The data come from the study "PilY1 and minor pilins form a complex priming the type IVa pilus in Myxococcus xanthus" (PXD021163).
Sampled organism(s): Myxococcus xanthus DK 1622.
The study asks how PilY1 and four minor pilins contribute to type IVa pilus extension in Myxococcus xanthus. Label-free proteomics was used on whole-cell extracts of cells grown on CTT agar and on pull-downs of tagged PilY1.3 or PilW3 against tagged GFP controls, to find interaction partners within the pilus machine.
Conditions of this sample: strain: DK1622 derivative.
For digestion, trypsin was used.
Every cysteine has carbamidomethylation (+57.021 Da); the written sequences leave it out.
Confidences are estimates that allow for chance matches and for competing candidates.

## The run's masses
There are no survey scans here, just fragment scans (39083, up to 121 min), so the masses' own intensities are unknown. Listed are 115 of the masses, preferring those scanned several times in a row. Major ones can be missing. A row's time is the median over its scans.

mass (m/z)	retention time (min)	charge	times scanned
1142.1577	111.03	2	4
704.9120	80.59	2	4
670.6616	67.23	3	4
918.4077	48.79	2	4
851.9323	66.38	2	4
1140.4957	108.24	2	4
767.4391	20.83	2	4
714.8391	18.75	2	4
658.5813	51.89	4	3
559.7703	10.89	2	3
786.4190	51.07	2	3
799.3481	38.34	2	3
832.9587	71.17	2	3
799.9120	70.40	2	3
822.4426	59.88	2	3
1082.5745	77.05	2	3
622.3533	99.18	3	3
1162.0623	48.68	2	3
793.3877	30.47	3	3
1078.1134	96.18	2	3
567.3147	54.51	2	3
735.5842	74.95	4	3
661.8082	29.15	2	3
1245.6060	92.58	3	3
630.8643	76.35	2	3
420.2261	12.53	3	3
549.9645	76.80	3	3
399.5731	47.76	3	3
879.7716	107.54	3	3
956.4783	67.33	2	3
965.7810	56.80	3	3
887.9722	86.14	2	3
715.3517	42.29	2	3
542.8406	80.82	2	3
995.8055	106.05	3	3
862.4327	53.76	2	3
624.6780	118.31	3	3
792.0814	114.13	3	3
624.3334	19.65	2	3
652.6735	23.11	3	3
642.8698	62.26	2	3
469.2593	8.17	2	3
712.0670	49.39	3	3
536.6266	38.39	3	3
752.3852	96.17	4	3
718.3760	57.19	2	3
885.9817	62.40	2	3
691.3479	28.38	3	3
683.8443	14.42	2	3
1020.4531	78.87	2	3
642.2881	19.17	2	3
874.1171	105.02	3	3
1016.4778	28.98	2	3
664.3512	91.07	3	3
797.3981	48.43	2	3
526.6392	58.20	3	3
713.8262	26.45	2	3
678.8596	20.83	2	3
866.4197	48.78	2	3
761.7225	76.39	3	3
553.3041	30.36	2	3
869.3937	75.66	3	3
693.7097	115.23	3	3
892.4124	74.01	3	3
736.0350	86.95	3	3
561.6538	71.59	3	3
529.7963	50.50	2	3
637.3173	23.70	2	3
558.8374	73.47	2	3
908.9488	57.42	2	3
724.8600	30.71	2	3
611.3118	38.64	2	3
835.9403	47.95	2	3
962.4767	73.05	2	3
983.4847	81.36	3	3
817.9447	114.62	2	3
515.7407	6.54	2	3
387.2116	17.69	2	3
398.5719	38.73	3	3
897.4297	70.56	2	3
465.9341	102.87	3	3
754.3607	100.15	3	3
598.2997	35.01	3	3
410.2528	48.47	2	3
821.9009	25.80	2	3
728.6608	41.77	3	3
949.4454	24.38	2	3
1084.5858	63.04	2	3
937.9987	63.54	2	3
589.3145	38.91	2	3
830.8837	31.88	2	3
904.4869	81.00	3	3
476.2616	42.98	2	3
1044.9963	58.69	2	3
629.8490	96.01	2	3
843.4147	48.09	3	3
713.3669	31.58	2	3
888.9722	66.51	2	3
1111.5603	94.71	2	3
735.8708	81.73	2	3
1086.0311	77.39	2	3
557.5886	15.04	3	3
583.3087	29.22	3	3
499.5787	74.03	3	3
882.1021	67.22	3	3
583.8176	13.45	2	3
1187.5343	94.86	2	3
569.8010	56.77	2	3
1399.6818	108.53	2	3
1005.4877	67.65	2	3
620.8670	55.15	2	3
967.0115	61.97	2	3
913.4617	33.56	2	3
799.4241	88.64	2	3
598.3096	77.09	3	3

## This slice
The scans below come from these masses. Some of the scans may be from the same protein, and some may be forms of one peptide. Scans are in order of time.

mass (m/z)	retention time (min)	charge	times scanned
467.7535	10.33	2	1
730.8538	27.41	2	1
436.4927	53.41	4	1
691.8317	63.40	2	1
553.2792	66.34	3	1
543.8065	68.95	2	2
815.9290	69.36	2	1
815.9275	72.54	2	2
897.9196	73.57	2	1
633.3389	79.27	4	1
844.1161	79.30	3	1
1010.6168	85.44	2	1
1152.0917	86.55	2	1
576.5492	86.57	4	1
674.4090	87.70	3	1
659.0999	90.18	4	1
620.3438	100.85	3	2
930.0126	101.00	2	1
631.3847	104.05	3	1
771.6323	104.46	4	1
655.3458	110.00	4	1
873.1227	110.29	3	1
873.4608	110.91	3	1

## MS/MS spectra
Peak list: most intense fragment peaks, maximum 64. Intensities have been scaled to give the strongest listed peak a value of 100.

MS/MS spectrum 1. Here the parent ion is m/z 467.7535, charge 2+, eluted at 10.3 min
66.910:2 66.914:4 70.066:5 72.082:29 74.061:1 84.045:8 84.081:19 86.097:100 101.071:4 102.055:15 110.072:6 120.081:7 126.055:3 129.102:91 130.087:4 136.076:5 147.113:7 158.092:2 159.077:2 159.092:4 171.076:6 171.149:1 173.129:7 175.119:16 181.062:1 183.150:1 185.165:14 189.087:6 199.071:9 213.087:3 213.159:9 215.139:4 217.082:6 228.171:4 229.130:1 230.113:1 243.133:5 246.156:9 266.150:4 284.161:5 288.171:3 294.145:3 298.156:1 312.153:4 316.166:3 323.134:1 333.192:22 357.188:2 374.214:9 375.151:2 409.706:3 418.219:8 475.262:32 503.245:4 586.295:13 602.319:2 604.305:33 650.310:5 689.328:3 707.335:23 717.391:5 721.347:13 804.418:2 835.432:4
Proposed peptide: VKGTTDWK (99%)
Ions assigned:
ion	m/z
immonium V	72.08
immonium T	74.06
immonium K-NH3	84.08
y1-H2O+	129.10
y1-NH3+	130.09
y1+	147.11
immonium W	159.09
b2+	228.17
y2-NH3+	316.17
y2+	333.19
y7-NH3++	409.71
y7++	418.22
b6+	602.32
y5+	650.31
y6-H2O+	689.33
y6+	707.34
y7+	835.43

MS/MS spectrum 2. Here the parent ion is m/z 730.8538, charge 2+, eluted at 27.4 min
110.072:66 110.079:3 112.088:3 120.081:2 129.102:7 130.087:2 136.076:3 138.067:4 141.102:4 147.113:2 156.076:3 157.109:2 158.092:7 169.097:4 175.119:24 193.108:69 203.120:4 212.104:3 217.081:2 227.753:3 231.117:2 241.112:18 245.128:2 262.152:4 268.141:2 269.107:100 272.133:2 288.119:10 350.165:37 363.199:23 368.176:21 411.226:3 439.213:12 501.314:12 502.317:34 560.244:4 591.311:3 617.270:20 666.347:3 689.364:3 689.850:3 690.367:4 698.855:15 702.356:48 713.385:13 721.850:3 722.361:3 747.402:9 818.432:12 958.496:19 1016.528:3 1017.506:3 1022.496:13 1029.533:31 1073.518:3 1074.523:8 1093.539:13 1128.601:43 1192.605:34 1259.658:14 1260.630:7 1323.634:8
Proposed peptide: HMVAGM(ox)AGVLDTSR (99%)
Ions assigned:
ion	m/z
immonium H	110.07
immonium R-NH3	112.09
y1-H2O+	157.11
y1-NH3+	158.09
y1+	175.12
int. MV-CO	203.12
int. DT	217.08
int. MV	231.12
a2+	241.11
y2-NH3+	245.13
y2+	262.15
b2+	269.11
b3-H2O+	350.17
y3+	363.20
b3+	368.18
b4+	439.21
y5+	591.31
precursor-CH4SO++	698.86
precursor-H2O++	721.85
y7+	747.40
y8+	818.43
y10-CH4SO+	958.50
y10+	1022.50
y11-CH4SO+	1029.53
y11+	1093.54
y12-CH4SO+	1128.60
y12+	1192.61
y13+	1323.63

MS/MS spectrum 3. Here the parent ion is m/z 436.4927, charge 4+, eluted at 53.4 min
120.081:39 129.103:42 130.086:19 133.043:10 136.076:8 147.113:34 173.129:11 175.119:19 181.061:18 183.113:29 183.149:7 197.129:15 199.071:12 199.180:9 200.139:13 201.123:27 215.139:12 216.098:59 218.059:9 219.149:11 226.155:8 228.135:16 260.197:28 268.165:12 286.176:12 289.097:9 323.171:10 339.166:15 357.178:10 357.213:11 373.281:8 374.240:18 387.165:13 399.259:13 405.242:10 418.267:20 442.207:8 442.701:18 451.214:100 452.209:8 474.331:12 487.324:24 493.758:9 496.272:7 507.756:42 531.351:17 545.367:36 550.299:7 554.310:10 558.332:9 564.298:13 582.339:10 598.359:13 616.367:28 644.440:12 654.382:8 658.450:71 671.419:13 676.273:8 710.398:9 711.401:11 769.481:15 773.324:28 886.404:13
Proposed peptide: KPGMSREDLLEINLK (99%)
Ions assigned:
ion	m/z
y1-H2O+	129.10
y1-NH3+	130.09
y1+	147.11
b2+	226.16
y2+	260.20
int. EIN-H2O	339.17
int. EIN	357.18
y3-NH3+	357.21
y3+	374.24
b8-H2O++	442.21
b8-NH3++	442.70
b8++	451.21
y4+	487.32
b9++	507.76
b10++	564.30
y5-H2O+	598.36
y5+	616.37

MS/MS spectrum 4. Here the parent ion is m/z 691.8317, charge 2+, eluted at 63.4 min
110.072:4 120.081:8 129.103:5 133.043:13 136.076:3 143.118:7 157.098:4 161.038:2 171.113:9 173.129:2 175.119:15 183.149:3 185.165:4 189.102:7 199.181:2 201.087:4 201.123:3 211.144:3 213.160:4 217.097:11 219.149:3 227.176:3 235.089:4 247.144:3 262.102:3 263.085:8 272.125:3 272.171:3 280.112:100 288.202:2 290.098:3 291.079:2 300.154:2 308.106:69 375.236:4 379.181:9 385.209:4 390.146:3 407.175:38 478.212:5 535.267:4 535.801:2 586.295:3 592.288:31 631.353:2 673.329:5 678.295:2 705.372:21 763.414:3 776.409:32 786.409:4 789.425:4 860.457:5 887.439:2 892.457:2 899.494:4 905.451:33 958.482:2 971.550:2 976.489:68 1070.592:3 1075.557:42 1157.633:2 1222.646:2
Proposed peptide: CFVAEALGCSIR (99%)
Ions assigned:
ion	m/z
immonium F	120.08
a1+	133.04
int. VA-CO	143.12
int. VA	171.11
int. SI-CO	173.13
y1+	175.12
int. AE	201.09
int. SI	201.12
int. FV-CO	219.15
int. FV	247.14
int. AEA	272.13
a2+	280.11
y2+	288.20
b2-H2O+	290.10
int. VAE	300.15
b2+	308.11
y3+	375.24
a3+	379.18
int. AEAL	385.21
b3+	407.18
b4+	478.21
y4+	535.27
y5+	592.29
b6+	678.30
y6+	705.37
y7+	776.41
y8-H2O+	887.44
y8+	905.45
y9-H2O+	958.48
y9+	976.49
y10+	1075.56

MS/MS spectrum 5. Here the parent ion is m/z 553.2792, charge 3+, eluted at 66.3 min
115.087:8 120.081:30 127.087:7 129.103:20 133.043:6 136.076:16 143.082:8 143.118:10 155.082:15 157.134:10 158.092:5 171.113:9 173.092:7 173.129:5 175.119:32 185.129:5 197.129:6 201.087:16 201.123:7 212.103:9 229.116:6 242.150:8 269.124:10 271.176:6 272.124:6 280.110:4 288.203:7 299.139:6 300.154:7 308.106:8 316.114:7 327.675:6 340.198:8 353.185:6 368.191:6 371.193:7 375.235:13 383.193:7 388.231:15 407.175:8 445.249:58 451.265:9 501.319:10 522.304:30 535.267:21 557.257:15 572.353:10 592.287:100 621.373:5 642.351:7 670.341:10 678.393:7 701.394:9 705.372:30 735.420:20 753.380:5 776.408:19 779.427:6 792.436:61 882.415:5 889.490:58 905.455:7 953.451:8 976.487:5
Compared with scan 4, this peptide measures about 275.17 Da heavier. Shared peaks include that scan's y2+, y3+, y4+, y5+, y6+, y7+, y8+ and y9+. Shifted by that mass: scan 4's b4+ to 753.38 (b6+ here), b6+ to 953.45 (b8+ here).
Proposed peptide: FKCFVAEALGCSIR (98%)
Ions assigned:
ion	m/z
immonium F	120.08
immonium C(cam)	133.04
y1-NH3+	158.09
y1+	175.12
int. ALG	242.15
y2-NH3+	271.18
int. AEA	272.12
y2+	288.20
int. VAE	300.15
y6++	353.19
int. VAEA	371.19
y3+	375.24
int. CFV	407.18
y4+	535.27
y5+	592.29
y6+	705.37
b6+	753.38
y7+	776.41
b7+	882.42
y8+	905.46
b8+	953.45
y9+	976.49

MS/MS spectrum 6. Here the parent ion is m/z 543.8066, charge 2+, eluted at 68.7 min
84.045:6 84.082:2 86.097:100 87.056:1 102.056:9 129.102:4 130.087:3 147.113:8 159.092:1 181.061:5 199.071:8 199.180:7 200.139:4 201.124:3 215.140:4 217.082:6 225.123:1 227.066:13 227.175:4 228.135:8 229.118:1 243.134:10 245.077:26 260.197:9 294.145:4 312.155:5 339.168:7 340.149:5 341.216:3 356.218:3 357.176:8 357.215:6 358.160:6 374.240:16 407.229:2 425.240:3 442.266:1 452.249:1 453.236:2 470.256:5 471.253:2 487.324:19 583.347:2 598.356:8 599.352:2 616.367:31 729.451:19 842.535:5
Against scan 3, this peptide measures about 656.34 Da lighter. Shared peaks include that scan's y1+, y2+, y3+, y4+ and y5+.
Proposed peptide: EDLLEINLK (99%)
Ions assigned:
ion	m/z
immonium E-H2O	84.05
immonium K-NH3	84.08
immonium L/I	86.10
immonium N	87.06
a1+	102.06
y1-H2O+	129.10
y1-NH3+	130.09
y1+	147.11
int. LL-CO	199.18
int. IN-CO	200.14
int. DL-CO	201.12
int. LE-CO	215.14
a2+	217.08
int. LE-H2O	225.12
b2-H2O+	227.07
int. LL	227.18
int. IN	228.14
int. DL	229.12
int. LE	243.13
b2+	245.08
y2+	260.20
int. EIN-H2O	339.17
b3-H2O+	340.15
int. INL	341.22
int. LLE	356.22
int. EIN	357.18
y3-NH3+	357.22
b3+	358.16
y3+	374.24
b4-H2O+	453.24
y4+	487.32
y5-H2O+	598.36
y5+	616.37
y6+	729.45
y7+	842.54

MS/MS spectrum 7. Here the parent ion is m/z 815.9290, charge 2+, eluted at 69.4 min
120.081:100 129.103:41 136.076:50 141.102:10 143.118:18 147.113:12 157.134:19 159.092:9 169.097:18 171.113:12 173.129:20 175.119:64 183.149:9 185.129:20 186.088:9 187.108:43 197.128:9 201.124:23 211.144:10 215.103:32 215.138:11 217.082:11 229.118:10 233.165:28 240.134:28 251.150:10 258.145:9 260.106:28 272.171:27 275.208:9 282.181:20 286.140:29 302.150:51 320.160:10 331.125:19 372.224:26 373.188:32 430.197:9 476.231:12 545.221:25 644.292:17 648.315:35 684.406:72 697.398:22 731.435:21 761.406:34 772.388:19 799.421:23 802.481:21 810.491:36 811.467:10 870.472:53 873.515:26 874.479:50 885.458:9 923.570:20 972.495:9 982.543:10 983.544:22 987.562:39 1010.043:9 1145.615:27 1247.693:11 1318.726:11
Proposed peptide: DVAGSDVIIITAGM(ox)PR (99%)
Ions assigned:
ion	m/z
y1+	175.12
a2+	187.11
b2+	215.10
a3+	258.15
y2+	272.17
b3+	286.14
int. AGSD	331.13
b5+	430.20
y4+	476.23
b6+	545.22
b7+	644.29
y6+	648.32
y7-CH4SO+	697.40
y7+	761.41
b9+	870.47
y8+	874.48
y9-CH4SO+	923.57
b10+	983.54
y9+	987.56

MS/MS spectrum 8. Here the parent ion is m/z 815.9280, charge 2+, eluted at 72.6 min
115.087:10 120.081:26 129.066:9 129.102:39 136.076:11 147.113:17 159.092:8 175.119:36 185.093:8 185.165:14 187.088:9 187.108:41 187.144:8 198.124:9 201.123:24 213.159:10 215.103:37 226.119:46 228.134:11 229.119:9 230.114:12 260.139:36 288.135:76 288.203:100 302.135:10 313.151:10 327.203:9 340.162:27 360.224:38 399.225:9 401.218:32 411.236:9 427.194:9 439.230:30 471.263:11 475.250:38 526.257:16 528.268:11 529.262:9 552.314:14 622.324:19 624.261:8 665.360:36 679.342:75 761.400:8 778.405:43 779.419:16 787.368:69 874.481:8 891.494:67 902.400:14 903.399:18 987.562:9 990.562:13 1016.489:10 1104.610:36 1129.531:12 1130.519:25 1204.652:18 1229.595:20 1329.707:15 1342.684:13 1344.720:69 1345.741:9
The same precursor as scan 7, but 3 min later. Shared peaks include scan 7's b2+, y1+, y7+, y8+ and y9+.
Proposed peptide: DVAGSDVIIITAGM(ox)PR (80%); alternatively something unlisted (20%)
Ions assigned:
ion	m/z
y1+	175.12
a2+	187.11
b2+	215.10
y7+	761.40
y8+	874.48
y9+	987.56

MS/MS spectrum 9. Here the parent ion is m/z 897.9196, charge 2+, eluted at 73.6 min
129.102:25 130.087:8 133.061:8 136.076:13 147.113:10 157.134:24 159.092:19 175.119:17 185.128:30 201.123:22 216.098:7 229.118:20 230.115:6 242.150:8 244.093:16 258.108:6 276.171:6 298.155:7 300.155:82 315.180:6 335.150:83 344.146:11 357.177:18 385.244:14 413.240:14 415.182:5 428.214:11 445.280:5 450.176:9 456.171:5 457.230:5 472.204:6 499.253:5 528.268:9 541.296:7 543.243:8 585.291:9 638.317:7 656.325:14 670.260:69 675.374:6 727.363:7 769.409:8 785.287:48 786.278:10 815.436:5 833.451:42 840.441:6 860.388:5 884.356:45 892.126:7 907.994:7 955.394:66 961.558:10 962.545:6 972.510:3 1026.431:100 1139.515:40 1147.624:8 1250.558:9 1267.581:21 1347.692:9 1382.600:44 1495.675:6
Proposed peptide: ALDIN(deam)QLAAVDGYDCR (99%)
Ions assigned:
ion	m/z
immonium Y	136.08
a2+	157.13
y1+	175.12
b2+	185.13
int. LD-CO	201.12
int. N(deam)Q-CO	216.10
int. LD	229.12
int. QL	242.15
int. N(deam)Q	244.09
b3+	300.16
y2+	335.15
int. DIN(deam)	344.15
int. IN(deam)Q	357.18
a4+	385.24
b4+	413.24
int. N(deam)QLA	428.21
y3+	450.18
int. LDIN(deam)	457.23
int. DIN(deam)Q	472.20
b5+	528.27
b6-H2O+	638.32
b6+	656.33
y5+	670.26
b7+	769.41
y6+	785.29
b8+	840.44
y7+	884.36
y8+	955.39
y9+	1026.43
y10+	1139.52
y11+	1267.58
y12+	1382.60
y13+	1495.68

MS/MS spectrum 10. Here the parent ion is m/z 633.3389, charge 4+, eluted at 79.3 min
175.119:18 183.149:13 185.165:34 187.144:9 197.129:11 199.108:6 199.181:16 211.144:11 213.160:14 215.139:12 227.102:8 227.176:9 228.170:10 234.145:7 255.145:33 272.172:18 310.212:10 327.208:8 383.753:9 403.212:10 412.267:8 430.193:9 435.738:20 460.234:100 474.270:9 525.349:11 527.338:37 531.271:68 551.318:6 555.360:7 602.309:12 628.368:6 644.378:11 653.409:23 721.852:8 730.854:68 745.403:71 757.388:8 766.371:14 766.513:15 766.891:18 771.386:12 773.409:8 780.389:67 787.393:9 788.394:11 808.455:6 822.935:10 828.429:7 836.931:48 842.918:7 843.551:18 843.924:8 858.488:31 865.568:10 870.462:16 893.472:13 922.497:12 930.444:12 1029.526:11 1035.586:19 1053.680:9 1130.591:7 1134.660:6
Proposed peptide: VKGTTDWKDVAGSDVIIITAGMPR (99%)
Ions assigned:
ion	m/z
y1+	175.12
int. VI-CO	185.17
int. IT-CO	187.14
int. IT-H2O	197.13
int. II-CO	199.18
b2-NH3+	211.14
int. VI	213.16
int. IT	215.14
int. II	227.18
b2+	228.17
y2-NH3+	255.15
y2+	272.17
y3+	403.21
y4+	460.23
y5+	531.27
b6+	602.31
b14-H2O++	721.85
b14++	730.85
y7+	745.40
b15-H2O++	771.39
b15++	780.39
b7+	788.39
b16++	836.93
y8+	858.49
b17++	893.47
b10+	1130.59

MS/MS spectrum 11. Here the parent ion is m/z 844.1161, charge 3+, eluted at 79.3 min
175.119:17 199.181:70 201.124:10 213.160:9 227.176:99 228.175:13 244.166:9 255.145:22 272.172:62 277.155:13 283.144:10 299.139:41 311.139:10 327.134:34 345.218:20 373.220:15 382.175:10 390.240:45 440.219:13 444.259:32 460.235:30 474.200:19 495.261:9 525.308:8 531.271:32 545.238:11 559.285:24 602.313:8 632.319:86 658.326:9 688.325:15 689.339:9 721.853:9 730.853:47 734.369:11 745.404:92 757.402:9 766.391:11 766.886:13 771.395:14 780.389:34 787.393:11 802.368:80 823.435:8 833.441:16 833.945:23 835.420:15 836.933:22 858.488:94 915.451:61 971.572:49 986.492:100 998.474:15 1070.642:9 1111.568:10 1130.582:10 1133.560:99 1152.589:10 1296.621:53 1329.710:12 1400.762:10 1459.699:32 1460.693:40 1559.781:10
The same neutral mass as scan 10, in a different charge state and at about the same time. Shared peaks include that scan's b15++, b16++, y1+, y2+, y4+, y5+, y7+ and y8+.
Proposed peptide: VKGTTDWKDVAGSDVIIITAGMPR (99%)
Ions assigned:
ion	m/z
y1+	175.12
y2-NH3+	255.15
y2+	272.17
y4+	460.24
y5+	531.27
int. DWKD	545.24
b6+	602.31
y6+	632.32
b14-H2O++	721.85
b14++	730.85
y7+	745.40
b15++	780.39
b16++	836.93
y8+	858.49
y9+	971.57
y10+	1070.64
b10+	1130.58
y13+	1329.71
y14+	1400.76
b14+	1460.69
b15+	1559.78

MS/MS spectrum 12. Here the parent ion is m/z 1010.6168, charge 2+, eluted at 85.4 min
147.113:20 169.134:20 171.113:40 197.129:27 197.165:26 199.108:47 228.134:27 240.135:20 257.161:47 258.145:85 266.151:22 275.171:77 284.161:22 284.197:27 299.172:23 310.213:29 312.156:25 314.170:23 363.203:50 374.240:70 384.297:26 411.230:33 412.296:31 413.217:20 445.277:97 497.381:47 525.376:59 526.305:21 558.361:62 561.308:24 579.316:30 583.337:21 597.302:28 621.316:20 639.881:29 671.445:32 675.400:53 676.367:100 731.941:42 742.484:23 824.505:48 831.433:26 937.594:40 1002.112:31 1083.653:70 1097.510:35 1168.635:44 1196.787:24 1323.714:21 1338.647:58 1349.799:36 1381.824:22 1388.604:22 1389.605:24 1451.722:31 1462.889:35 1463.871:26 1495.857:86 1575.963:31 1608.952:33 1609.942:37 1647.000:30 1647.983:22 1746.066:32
Proposed peptide: KIGLIGGGQIGGNLALLAVQK (99%)
Ions assigned:
ion	m/z
y1+	147.11
int. IG	171.11
int. NL	228.13
y2-H2O+	257.16
y2-NH3+	258.15
y2+	275.17
int. IGL	284.20
int. GQI	299.17
y3+	374.24
a4+	384.30
b4+	412.30
y4+	445.28
a5+	497.38
b5+	525.38
y5+	558.36
b13++	583.34
b14++	639.88
y6+	671.45
b15++	675.40
b16++	731.94
y7+	742.48
b9+	824.51
b10+	937.59
precursor-NH3++	1002.11
y11+	1083.65
b15+	1349.80
y14+	1381.82
b16+	1462.89
y16+	1495.86
b17+	1575.96
y17+	1608.95
y17+ isotope	1609.94
b18+	1647.00
b19+	1746.07

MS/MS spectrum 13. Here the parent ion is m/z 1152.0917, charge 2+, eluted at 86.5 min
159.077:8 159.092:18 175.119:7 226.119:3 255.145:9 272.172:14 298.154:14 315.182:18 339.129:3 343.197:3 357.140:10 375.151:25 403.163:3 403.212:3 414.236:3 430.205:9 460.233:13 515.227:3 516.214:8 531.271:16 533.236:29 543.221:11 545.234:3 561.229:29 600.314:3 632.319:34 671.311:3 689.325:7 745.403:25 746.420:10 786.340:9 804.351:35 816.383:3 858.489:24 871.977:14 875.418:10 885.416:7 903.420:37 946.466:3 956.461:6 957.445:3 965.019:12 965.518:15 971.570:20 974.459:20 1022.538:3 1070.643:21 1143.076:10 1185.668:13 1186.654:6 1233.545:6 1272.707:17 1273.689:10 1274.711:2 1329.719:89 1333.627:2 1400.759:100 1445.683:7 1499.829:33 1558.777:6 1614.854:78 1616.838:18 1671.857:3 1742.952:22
Relative to scan 11, the neutral mass is about 227.16 Da lighter. Recurring here: scan 11's y5+, y6+, y7+, y8+, y9+, y10+, y13+ and y14+. Shifted by that mass: that scan's b6+ to 375.15 (b4+ here), b10+ to 903.42 (b8+ here), b14+ to 1233.55 (b12+ here).
Proposed peptide: GTTDWKDVAGSDVIIITAGMPR (99%)
Ions assigned:
ion	m/z
b2+	159.08
immonium W	159.09
y1+	175.12
y2-NH3+	255.15
y2+	272.17
int. WK	315.18
int. KDV	343.20
b4-H2O+	357.14
b4+	375.15
int. TDW	403.16
y3+	403.21
int. KDVA	414.24
y4+	460.23
y5+	531.27
a5+	533.24
b5-H2O+	543.22
int. DWKD	545.23
b5+	561.23
y6+	632.32
b6-H2O+	671.31
b6+	689.33
y7+	745.40
b7-H2O+	786.34
b7+	804.35
y8+	858.49
y17++	871.98
b8-H2O+	885.42
b8+	903.42
a9+	946.47
y18++	965.02
y18++ isotope	965.52
y9+	971.57
b9+	974.46
y19++	1022.54
y10+	1070.64
precursor-H2O++	1143.08
y11+	1185.67
b12+	1233.55
y12+	1272.71
y13+	1329.72
y14+	1400.76
b14+	1445.68
y15+	1499.83
b15+	1558.78
y16+	1614.85
b16+	1671.86
y17+	1742.95

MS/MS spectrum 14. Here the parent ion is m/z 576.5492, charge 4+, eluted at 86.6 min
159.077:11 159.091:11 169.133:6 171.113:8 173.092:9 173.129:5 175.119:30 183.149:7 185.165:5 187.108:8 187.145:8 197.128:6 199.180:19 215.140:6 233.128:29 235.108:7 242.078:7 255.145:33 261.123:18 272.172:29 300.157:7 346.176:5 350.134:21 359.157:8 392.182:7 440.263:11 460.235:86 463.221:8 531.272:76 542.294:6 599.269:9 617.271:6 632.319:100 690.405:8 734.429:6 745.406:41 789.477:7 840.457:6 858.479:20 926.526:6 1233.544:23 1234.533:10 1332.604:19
The same neutral mass as scan 13, at another charge and at about the same time. The peaks in common include scan 13's b12+, y1+, y2+, y4+, y5+, y6+, y7+ and y8+.
Proposed peptide: GTTDWKDVAGSDVIIITAGMPR (90%)
Ions assigned:
ion	m/z
b2+	159.08
immonium W	159.09
int. VA	171.11
int. TA	173.09
y1+	175.12
int. IT-CO	187.15
int. IT-H2O	197.13
int. IT	215.14
y2-NH3+	255.15
y2+	272.17
int. GSDV	359.16
y4+	460.24
y5+	531.27
b12++	617.27
y6+	632.32
y7+	745.41
y8+	858.48
b12+	1233.54
b13+	1332.60

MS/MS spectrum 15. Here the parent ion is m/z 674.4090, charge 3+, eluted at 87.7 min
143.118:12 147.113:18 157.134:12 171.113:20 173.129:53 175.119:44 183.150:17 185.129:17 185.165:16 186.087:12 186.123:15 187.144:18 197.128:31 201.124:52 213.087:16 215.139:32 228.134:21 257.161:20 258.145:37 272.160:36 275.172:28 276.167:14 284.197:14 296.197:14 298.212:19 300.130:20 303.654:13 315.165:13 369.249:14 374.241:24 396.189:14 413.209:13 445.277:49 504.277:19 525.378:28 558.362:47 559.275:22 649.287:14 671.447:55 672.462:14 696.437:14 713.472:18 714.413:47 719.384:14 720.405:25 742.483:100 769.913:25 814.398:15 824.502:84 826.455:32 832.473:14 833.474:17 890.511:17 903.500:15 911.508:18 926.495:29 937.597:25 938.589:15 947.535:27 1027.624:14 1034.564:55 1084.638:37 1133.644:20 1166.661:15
Compared with scan 12, the neutral mass is about 0.99 Da heavier. The peaks in common include that scan's b9+, y1+, y2+, y3+, y4+, y5+, y6+ and y7+. Moved by the same mass: that scan's y11+ to 1084.64.
Proposed peptide: KIGLIGGGQIGGN(deam)LALLAVQK (95%)
Ions assigned:
ion	m/z
y1+	147.11
int. IGG	228.13
y2-H2O+	257.16
y2-NH3+	258.15
y2+	275.17
int. IGL	284.20
int. LAL	298.21
int. GGGQ	300.13
int. ALLA	369.25
y3+	374.24
y4+	445.28
b5+	525.38
y5+	558.36
y6+	671.45
b8+	696.44
y7+	742.48
b9+	824.50
y10+	1027.62
y11+	1084.64
b13+	1166.66

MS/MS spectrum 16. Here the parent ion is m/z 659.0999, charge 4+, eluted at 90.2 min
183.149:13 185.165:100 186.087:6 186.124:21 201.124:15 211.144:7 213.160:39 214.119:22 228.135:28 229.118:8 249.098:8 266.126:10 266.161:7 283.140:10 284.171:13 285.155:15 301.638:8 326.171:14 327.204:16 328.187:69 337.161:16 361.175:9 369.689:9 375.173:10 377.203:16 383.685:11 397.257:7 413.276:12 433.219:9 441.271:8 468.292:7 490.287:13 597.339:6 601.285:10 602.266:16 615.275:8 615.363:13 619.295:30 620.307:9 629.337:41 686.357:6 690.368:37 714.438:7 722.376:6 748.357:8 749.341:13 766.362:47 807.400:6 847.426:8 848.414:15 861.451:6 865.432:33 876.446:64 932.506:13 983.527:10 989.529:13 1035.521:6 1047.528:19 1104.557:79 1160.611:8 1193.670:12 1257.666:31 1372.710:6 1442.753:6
Proposed peptide: QHAPNAFVINVANPLDAM(ox)VFALHK (99%)
Ions assigned:
ion	m/z
int. PL-CO	183.15
int. NA	186.09
int. NV-CO	186.12
int. LD-CO	201.12
int. PL	211.14
int. NV	214.12
int. IN	228.14
int. LD	229.12
b2-NH3+	249.10
b2+	266.13
y2-H2O+	266.16
int. APN	283.14
y2+	284.17
int. NVA	285.16
b6-NH3++	301.64
int. PLD	326.17
int. VIN	327.20
b3+	337.16
b7-NH3++	375.17
b7++	383.69
y3+	397.26
b8++	433.22
y4+	468.29
y11-CH4SO++	597.34
b6-H2O+	601.29
b6-NH3+	602.27
y5+	615.36
b6+	619.30
y11++	629.34
y12++	686.36
b7-H2O+	748.36
b7-NH3+	749.34
b7+	766.36
b8-H2O+	847.43
b8+	865.43
y8+	932.51
y9-CH4SO+	983.53
y9+	1047.53
y10+	1160.61
y11-CH4SO+	1193.67
y11+	1257.67
y13+	1442.75
Another precursor seems to contribute: VIDIWAEITEK, charge 2, m/z 658.86; its peaks: b2+ 213.16, b3+ 328.19, y3+ 377.20, b4+ 441.27, y4+ 490.29, y6+ 690.37, y7+ 876.45, y8+ 989.53, y9+ 1104.56

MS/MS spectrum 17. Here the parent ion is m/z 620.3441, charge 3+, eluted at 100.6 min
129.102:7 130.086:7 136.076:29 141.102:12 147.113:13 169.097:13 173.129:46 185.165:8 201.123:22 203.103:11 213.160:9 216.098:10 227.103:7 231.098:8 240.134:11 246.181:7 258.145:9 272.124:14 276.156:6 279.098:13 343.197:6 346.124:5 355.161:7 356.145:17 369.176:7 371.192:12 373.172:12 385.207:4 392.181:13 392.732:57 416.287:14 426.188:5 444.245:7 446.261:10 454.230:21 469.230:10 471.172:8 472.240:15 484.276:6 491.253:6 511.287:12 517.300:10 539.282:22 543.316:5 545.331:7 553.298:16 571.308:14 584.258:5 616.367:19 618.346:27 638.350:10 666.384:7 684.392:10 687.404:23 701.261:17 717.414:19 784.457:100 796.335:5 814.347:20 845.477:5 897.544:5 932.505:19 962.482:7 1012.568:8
Proposed peptide: SLGDVVLYDIPAAEGLVK (99%)
Ions assigned:
ion	m/z
y1-H2O+	129.10
y1-NH3+	130.09
immonium Y	136.08
int. PA-CO	141.10
y1+	147.11
int. PA	169.10
a2+	173.13
int. VL-CO	185.17
b2+	201.12
int. VL	213.16
b3-H2O+	240.13
y2+	246.18
b3+	258.15
int. GDV	272.12
int. YD	279.10
b4-H2O+	355.16
int. PAAE	369.18
int. GDVV	371.19
b4+	373.17
int. LGDV	385.21
int. LYD	392.18
y8++	392.73
y4+	416.29
a5+	444.25
b5-H2O+	454.23
b5+	472.24
int. VLYD	491.25
int. PAAEGL	539.28
a6+	543.32
y5+	545.33
b6-H2O+	553.30
b6+	571.31
y6+	616.37
b7-H2O+	666.38
b7+	684.39
y7+	687.40
y8+	784.46
y9+	897.54
b9+	962.48
y10+	1012.57
Another precursor seems to contribute: TEDPEEIISQVTAGIEK, charge 3, m/z 620.32; its peaks: b2+ 231.10, y2+ 276.16, b3+ 346.12, y4+ 446.26, y5+ 517.30, y6+ 618.35, b6+ 701.26, y7+ 717.41, b7+ 814.35, y8+ 845.48, y9+ 932.51

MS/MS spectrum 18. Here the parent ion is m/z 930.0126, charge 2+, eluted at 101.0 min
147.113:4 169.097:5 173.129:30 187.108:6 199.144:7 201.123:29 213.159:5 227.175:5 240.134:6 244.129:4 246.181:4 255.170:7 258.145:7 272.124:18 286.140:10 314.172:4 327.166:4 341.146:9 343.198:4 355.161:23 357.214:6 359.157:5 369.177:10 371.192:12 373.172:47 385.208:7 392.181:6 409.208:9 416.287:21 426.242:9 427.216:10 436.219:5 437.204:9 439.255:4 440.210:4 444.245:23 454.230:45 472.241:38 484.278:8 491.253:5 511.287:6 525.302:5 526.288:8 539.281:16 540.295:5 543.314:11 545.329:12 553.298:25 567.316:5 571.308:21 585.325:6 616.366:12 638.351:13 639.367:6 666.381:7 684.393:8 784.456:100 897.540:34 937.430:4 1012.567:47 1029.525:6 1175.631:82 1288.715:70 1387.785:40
Same neutral mass as scan 17, in a different charge state and at about the same time. Shared peaks include scan 17's y1+, y2+, y4+, y5+, y6+, y8+, y9+ and y10+.
Proposed peptide: SLGDVVLYDIPAAEGLVK (99%)
Ions assigned:
ion	m/z
y1+	147.11
int. PA	169.10
a2+	173.13
int. VV	199.14
b2+	201.12
int. VL	213.16
b3-H2O+	240.13
y2+	246.18
b3+	258.15
int. GDV	272.12
int. LGD	286.14
int. DVV	314.17
b4-H2O+	355.16
int. PAAE	369.18
int. GDVV	371.19
b4+	373.17
int. LGDV	385.21
int. LYD	392.18
y4+	416.29
a5+	444.25
b5-H2O+	454.23
b5+	472.24
int. VLYD	491.25
int. PAAEGL	539.28
a6+	543.31
y5+	545.33
b6-H2O+	553.30
b6+	571.31
y6+	616.37
b7-H2O+	666.38
b7+	684.39
y8+	784.46
y9+	897.54
y10+	1012.57
y11+	1175.63
y12+	1288.72
y13+	1387.79

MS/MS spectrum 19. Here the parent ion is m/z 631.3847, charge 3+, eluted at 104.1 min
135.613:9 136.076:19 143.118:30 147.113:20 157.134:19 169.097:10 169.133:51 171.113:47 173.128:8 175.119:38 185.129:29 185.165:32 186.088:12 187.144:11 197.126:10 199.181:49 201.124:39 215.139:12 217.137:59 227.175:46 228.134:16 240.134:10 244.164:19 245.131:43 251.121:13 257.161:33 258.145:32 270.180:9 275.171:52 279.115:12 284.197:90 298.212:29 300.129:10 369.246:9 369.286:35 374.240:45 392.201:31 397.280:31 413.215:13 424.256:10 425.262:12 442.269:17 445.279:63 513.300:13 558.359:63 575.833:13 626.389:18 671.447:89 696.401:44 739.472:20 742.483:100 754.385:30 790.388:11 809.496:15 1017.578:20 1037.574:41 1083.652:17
Against scan 12, the neutral mass is about 128.09 Da lighter. The peaks in common include scan 12's y1+, y2+, y3+, y4+, y5+, y6+, y7+ and y11+. Moved by the same mass: that scan's b5+ to 397.28 (b4+ here), b9+ to 696.40 (b8+ here), b10+ to 809.50 (b9+ here).
Proposed peptide: IGLIGGGQIGGNLALLAVQK (99%)
Ions assigned:
ion	m/z
a2+	143.12
y1+	147.11
int. LA-CO	157.13
b2+	171.11
int. LA	185.13
int. GQ	186.09
int. LI-CO	199.18
int. LI	227.18
int. NL	228.13
y2-H2O+	257.16
y2-NH3+	258.15
y2+	275.17
b3+	284.20
int. LAL	298.21
int. GGGQ	300.13
a4+	369.29
y3+	374.24
b4+	397.28
y4+	445.28
y5+	558.36
y6+	671.45
b8+	696.40
y7+	742.48
b9+	809.50
b12+	1037.57
y11+	1083.65

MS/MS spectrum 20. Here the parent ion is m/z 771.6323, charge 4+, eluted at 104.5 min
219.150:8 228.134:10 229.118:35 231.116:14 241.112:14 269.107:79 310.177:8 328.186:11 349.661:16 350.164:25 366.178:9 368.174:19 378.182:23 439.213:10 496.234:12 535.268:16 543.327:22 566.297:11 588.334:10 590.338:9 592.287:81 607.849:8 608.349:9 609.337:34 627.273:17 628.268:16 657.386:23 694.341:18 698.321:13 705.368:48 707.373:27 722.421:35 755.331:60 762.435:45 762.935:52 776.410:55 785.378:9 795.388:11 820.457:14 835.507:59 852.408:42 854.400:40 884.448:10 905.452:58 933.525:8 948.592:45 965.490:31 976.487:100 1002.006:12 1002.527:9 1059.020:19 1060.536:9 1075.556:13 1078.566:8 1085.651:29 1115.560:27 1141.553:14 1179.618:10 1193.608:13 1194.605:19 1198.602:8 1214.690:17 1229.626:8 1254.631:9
Against scan 5, this peptide measures about 1425.68 Da heavier. Recurring here: scan 5's y4+, y5+, y6+, y7+, y8+ and y9+.
Proposed peptide: HMVAGMAGVLDTSRFKCFVAEALGCSIR (99%)
Ions assigned:
ion	m/z
int. VAG	228.13
int. LD	229.12
int. MV	231.12
a2+	241.11
b2+	269.11
int. VLD	328.19
b7++	349.66
b3-H2O+	350.16
b3+	368.17
b4+	439.21
b5+	496.23
y4+	535.27
y5+	592.29
b6+	627.27
y6+	705.37
b8+	755.33
y7+	776.41
b9+	854.40
y8+	905.45
y9+	976.49
y18++	1059.02
y10+	1075.56
y19++	1115.56
y21++	1193.61

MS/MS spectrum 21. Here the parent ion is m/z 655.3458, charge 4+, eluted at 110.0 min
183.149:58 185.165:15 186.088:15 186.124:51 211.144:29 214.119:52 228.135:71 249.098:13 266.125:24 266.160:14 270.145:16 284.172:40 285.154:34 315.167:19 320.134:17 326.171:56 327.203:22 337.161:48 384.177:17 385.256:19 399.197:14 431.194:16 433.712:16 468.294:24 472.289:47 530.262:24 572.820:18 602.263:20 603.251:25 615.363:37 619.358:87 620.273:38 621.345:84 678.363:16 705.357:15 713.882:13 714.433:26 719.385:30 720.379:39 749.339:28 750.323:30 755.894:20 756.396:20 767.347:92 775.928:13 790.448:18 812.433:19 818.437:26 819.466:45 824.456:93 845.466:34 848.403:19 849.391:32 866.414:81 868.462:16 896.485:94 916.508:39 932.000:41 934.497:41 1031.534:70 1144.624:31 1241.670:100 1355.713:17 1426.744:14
Relative to scan 16, the neutral mass is about 15.02 Da lighter. The peaks in common include that scan's b2+, b3+, y2+, y4+ and y5+.
Proposed peptide: QHAPN(deam)AFVINVANPLDAMVFALHK (95%)
Ions assigned:
ion	m/z
int. PL-CO	183.15
int. AN	186.09
int. NV-CO	186.12
int. PL	211.14
int. NV	214.12
int. IN	228.14
b2-NH3+	249.10
b2+	266.13
y2-H2O+	266.16
y2+	284.17
int. NVA	285.15
b3-NH3+	320.13
int. PLD	326.17
int. VIN	327.20
b3+	337.16
b7++	384.18
int. NVAN	399.20
int. PN(deam)AF	431.19
b8++	433.71
y4+	468.29
int. PN(deam)AFV	530.26
y10++	572.82
b6-H2O+	602.26
b6-NH3+	603.25
y5+	615.36
b6+	620.27
y11++	621.35
y12++	678.36
y13-NH3++	705.36
y13++	713.88
y6+	714.43
b7-H2O+	749.34
b7-NH3+	750.32
b7+	767.35
y7+	845.47
b8-H2O+	848.40
b8-NH3+	849.39
b8+	866.41
y16-NH3++	868.46
y8+	916.51
y9+	1031.53
y10+	1144.62
y11+	1241.67
y12+	1355.71
y13+	1426.74

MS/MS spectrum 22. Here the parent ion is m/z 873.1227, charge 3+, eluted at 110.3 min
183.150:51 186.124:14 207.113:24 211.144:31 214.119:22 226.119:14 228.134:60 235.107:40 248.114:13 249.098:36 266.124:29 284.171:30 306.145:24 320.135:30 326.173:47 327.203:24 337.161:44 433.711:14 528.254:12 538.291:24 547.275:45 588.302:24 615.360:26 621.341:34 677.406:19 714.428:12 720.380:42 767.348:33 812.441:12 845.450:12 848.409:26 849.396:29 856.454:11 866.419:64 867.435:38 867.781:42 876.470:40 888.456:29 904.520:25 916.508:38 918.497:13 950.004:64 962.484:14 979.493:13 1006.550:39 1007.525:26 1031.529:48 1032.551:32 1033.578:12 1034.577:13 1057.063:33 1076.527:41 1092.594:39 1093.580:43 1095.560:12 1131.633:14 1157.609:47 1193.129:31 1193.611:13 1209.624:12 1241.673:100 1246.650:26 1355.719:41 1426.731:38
Relative to scan 21, the neutral mass is about 1.01 Da lighter. Recurring here: that scan's y5+, y6+, y8+, y9+, y11+, y11++, y12+ and y13+.
Proposed peptide: QHAPNAFVINVANPLDAMVFALHK (90%)
Ions assigned:
ion	m/z
b2-H2O+	248.11
b2-NH3+	249.10
b2+	266.12
y2+	284.17
b3-NH3+	320.14
int. PLD	326.17
int. VIN	327.20
b3+	337.16
y5+	615.36
y11++	621.34
y6+	714.43
b8-NH3+	848.41
y8+	916.51
y9+	1031.53
y20++	1092.59
y11+	1241.67
y12+	1355.72
y13+	1426.73

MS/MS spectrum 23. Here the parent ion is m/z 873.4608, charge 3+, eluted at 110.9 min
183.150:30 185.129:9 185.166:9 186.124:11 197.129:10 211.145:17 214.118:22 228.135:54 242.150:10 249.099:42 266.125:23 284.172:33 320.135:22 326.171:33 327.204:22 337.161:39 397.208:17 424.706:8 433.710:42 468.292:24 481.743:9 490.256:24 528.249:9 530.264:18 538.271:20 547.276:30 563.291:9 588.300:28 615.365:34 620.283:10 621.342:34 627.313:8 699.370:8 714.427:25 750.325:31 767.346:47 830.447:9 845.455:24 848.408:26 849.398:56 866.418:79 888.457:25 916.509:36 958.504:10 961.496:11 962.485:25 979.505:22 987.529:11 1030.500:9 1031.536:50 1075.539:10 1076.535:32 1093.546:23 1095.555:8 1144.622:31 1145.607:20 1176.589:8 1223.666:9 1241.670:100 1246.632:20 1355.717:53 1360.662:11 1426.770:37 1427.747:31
The same neutral mass as scan 21, in a different charge state. Shared peaks include scan 21's y7+, y8+, y9+, y10+, y11+, y11++, y12+ and y13+.
Proposed peptide: QHAPN(deam)AFVINVANPLDAMVFALHK (95%)
Ions assigned:
ion	m/z
int. PL-CO	183.15
int. AL	185.13
int. NV-CO	186.12
int. PL	211.15
int. NV	214.12
int. IN	228.14
b2-NH3+	249.10
b2+	266.13
y2+	284.17
b3-NH3+	320.14
int. PLD	326.17
int. VIN	327.20
b3+	337.16
int. PLDA	397.21
b8-H2O++	424.71
b8++	433.71
y4+	468.29
b9-NH3++	481.74
b9++	490.26
int. PLDAM	528.25
int. PN(deam)AFV	530.26
b10-H2O++	538.27
b10++	547.28
b11-NH3++	588.30
y5+	615.37
b6+	620.28
y11++	621.34
y6+	714.43
b7-NH3+	750.33
b7+	767.35
y7+	845.46
b8-H2O+	848.41
b8-NH3+	849.40
b8+	866.42
y8+	916.51
b9-H2O+	961.50
b9-NH3+	962.49
b9+	979.51
y9+	1031.54
b10-H2O+	1075.54
b10-NH3+	1076.54
b10+	1093.55
y10+	1144.62
y11-H2O+	1223.67
y11+	1241.67
b12-NH3+	1246.63
y12+	1355.72
b13-NH3+	1360.66
y13+	1426.77

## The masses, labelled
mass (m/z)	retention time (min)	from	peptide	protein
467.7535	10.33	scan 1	VKGTTDWK	mdh
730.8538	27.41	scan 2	HMVAGM(ox)AGVLDTSR	mdh
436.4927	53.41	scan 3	KPGMSREDLLEINLK	mdh
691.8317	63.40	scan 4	CFVAEALGCSIR	mdh
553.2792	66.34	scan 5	FKCFVAEALGCSIR	mdh
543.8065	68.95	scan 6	EDLLEINLK	mdh
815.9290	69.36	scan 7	DVAGSDVIIITAGM(ox)PR	mdh
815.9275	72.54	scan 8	DVAGSDVIIITAGM(ox)PR (uncertain)	mdh, if the peptide is right
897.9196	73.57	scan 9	ALDIN(deam)QLAAVDGYDCR	mdh
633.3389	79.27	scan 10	VKGTTDWKDVAGSDVIIITAGMPR	mdh
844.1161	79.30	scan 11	VKGTTDWKDVAGSDVIIITAGMPR	mdh
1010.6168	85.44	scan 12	KIGLIGGGQIGGNLALLAVQK	mdh
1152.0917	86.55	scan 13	GTTDWKDVAGSDVIIITAGMPR	mdh
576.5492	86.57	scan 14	GTTDWKDVAGSDVIIITAGMPR	mdh
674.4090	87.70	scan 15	KIGLIGGGQIGGN(deam)LALLAVQK	mdh
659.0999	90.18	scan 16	QHAPNAFVINVANPLDAM(ox)VFALHK	mdh
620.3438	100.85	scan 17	SLGDVVLYDIPAAEGLVK	mdh
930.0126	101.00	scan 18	SLGDVVLYDIPAAEGLVK	mdh
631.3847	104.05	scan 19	IGLIGGGQIGGNLALLAVQK	mdh
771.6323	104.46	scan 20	HMVAGMAGVLDTSRFKCFVAEALGCSIR	mdh
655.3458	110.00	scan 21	QHAPN(deam)AFVINVANPLDAMVFALHK	mdh
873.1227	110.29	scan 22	QHAPNAFVINVANPLDAMVFALHK	mdh
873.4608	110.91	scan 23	QHAPN(deam)AFVINVANPLDAMVFALHK	mdh

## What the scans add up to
- Scans 1, 2, 3, 4, 5, 6, 7, 9, 10, 11, 12, 13, 14, 15, 16, 17, 18, 19, 20, 21, 22 and 23: 15 peptides of Malate dehydrogenase (mdh, Q6ZZC6). These scans cover residues 8-46, 49-103, 114-137 and 144-171 of its 314 residues. Scan 8 may belong here too.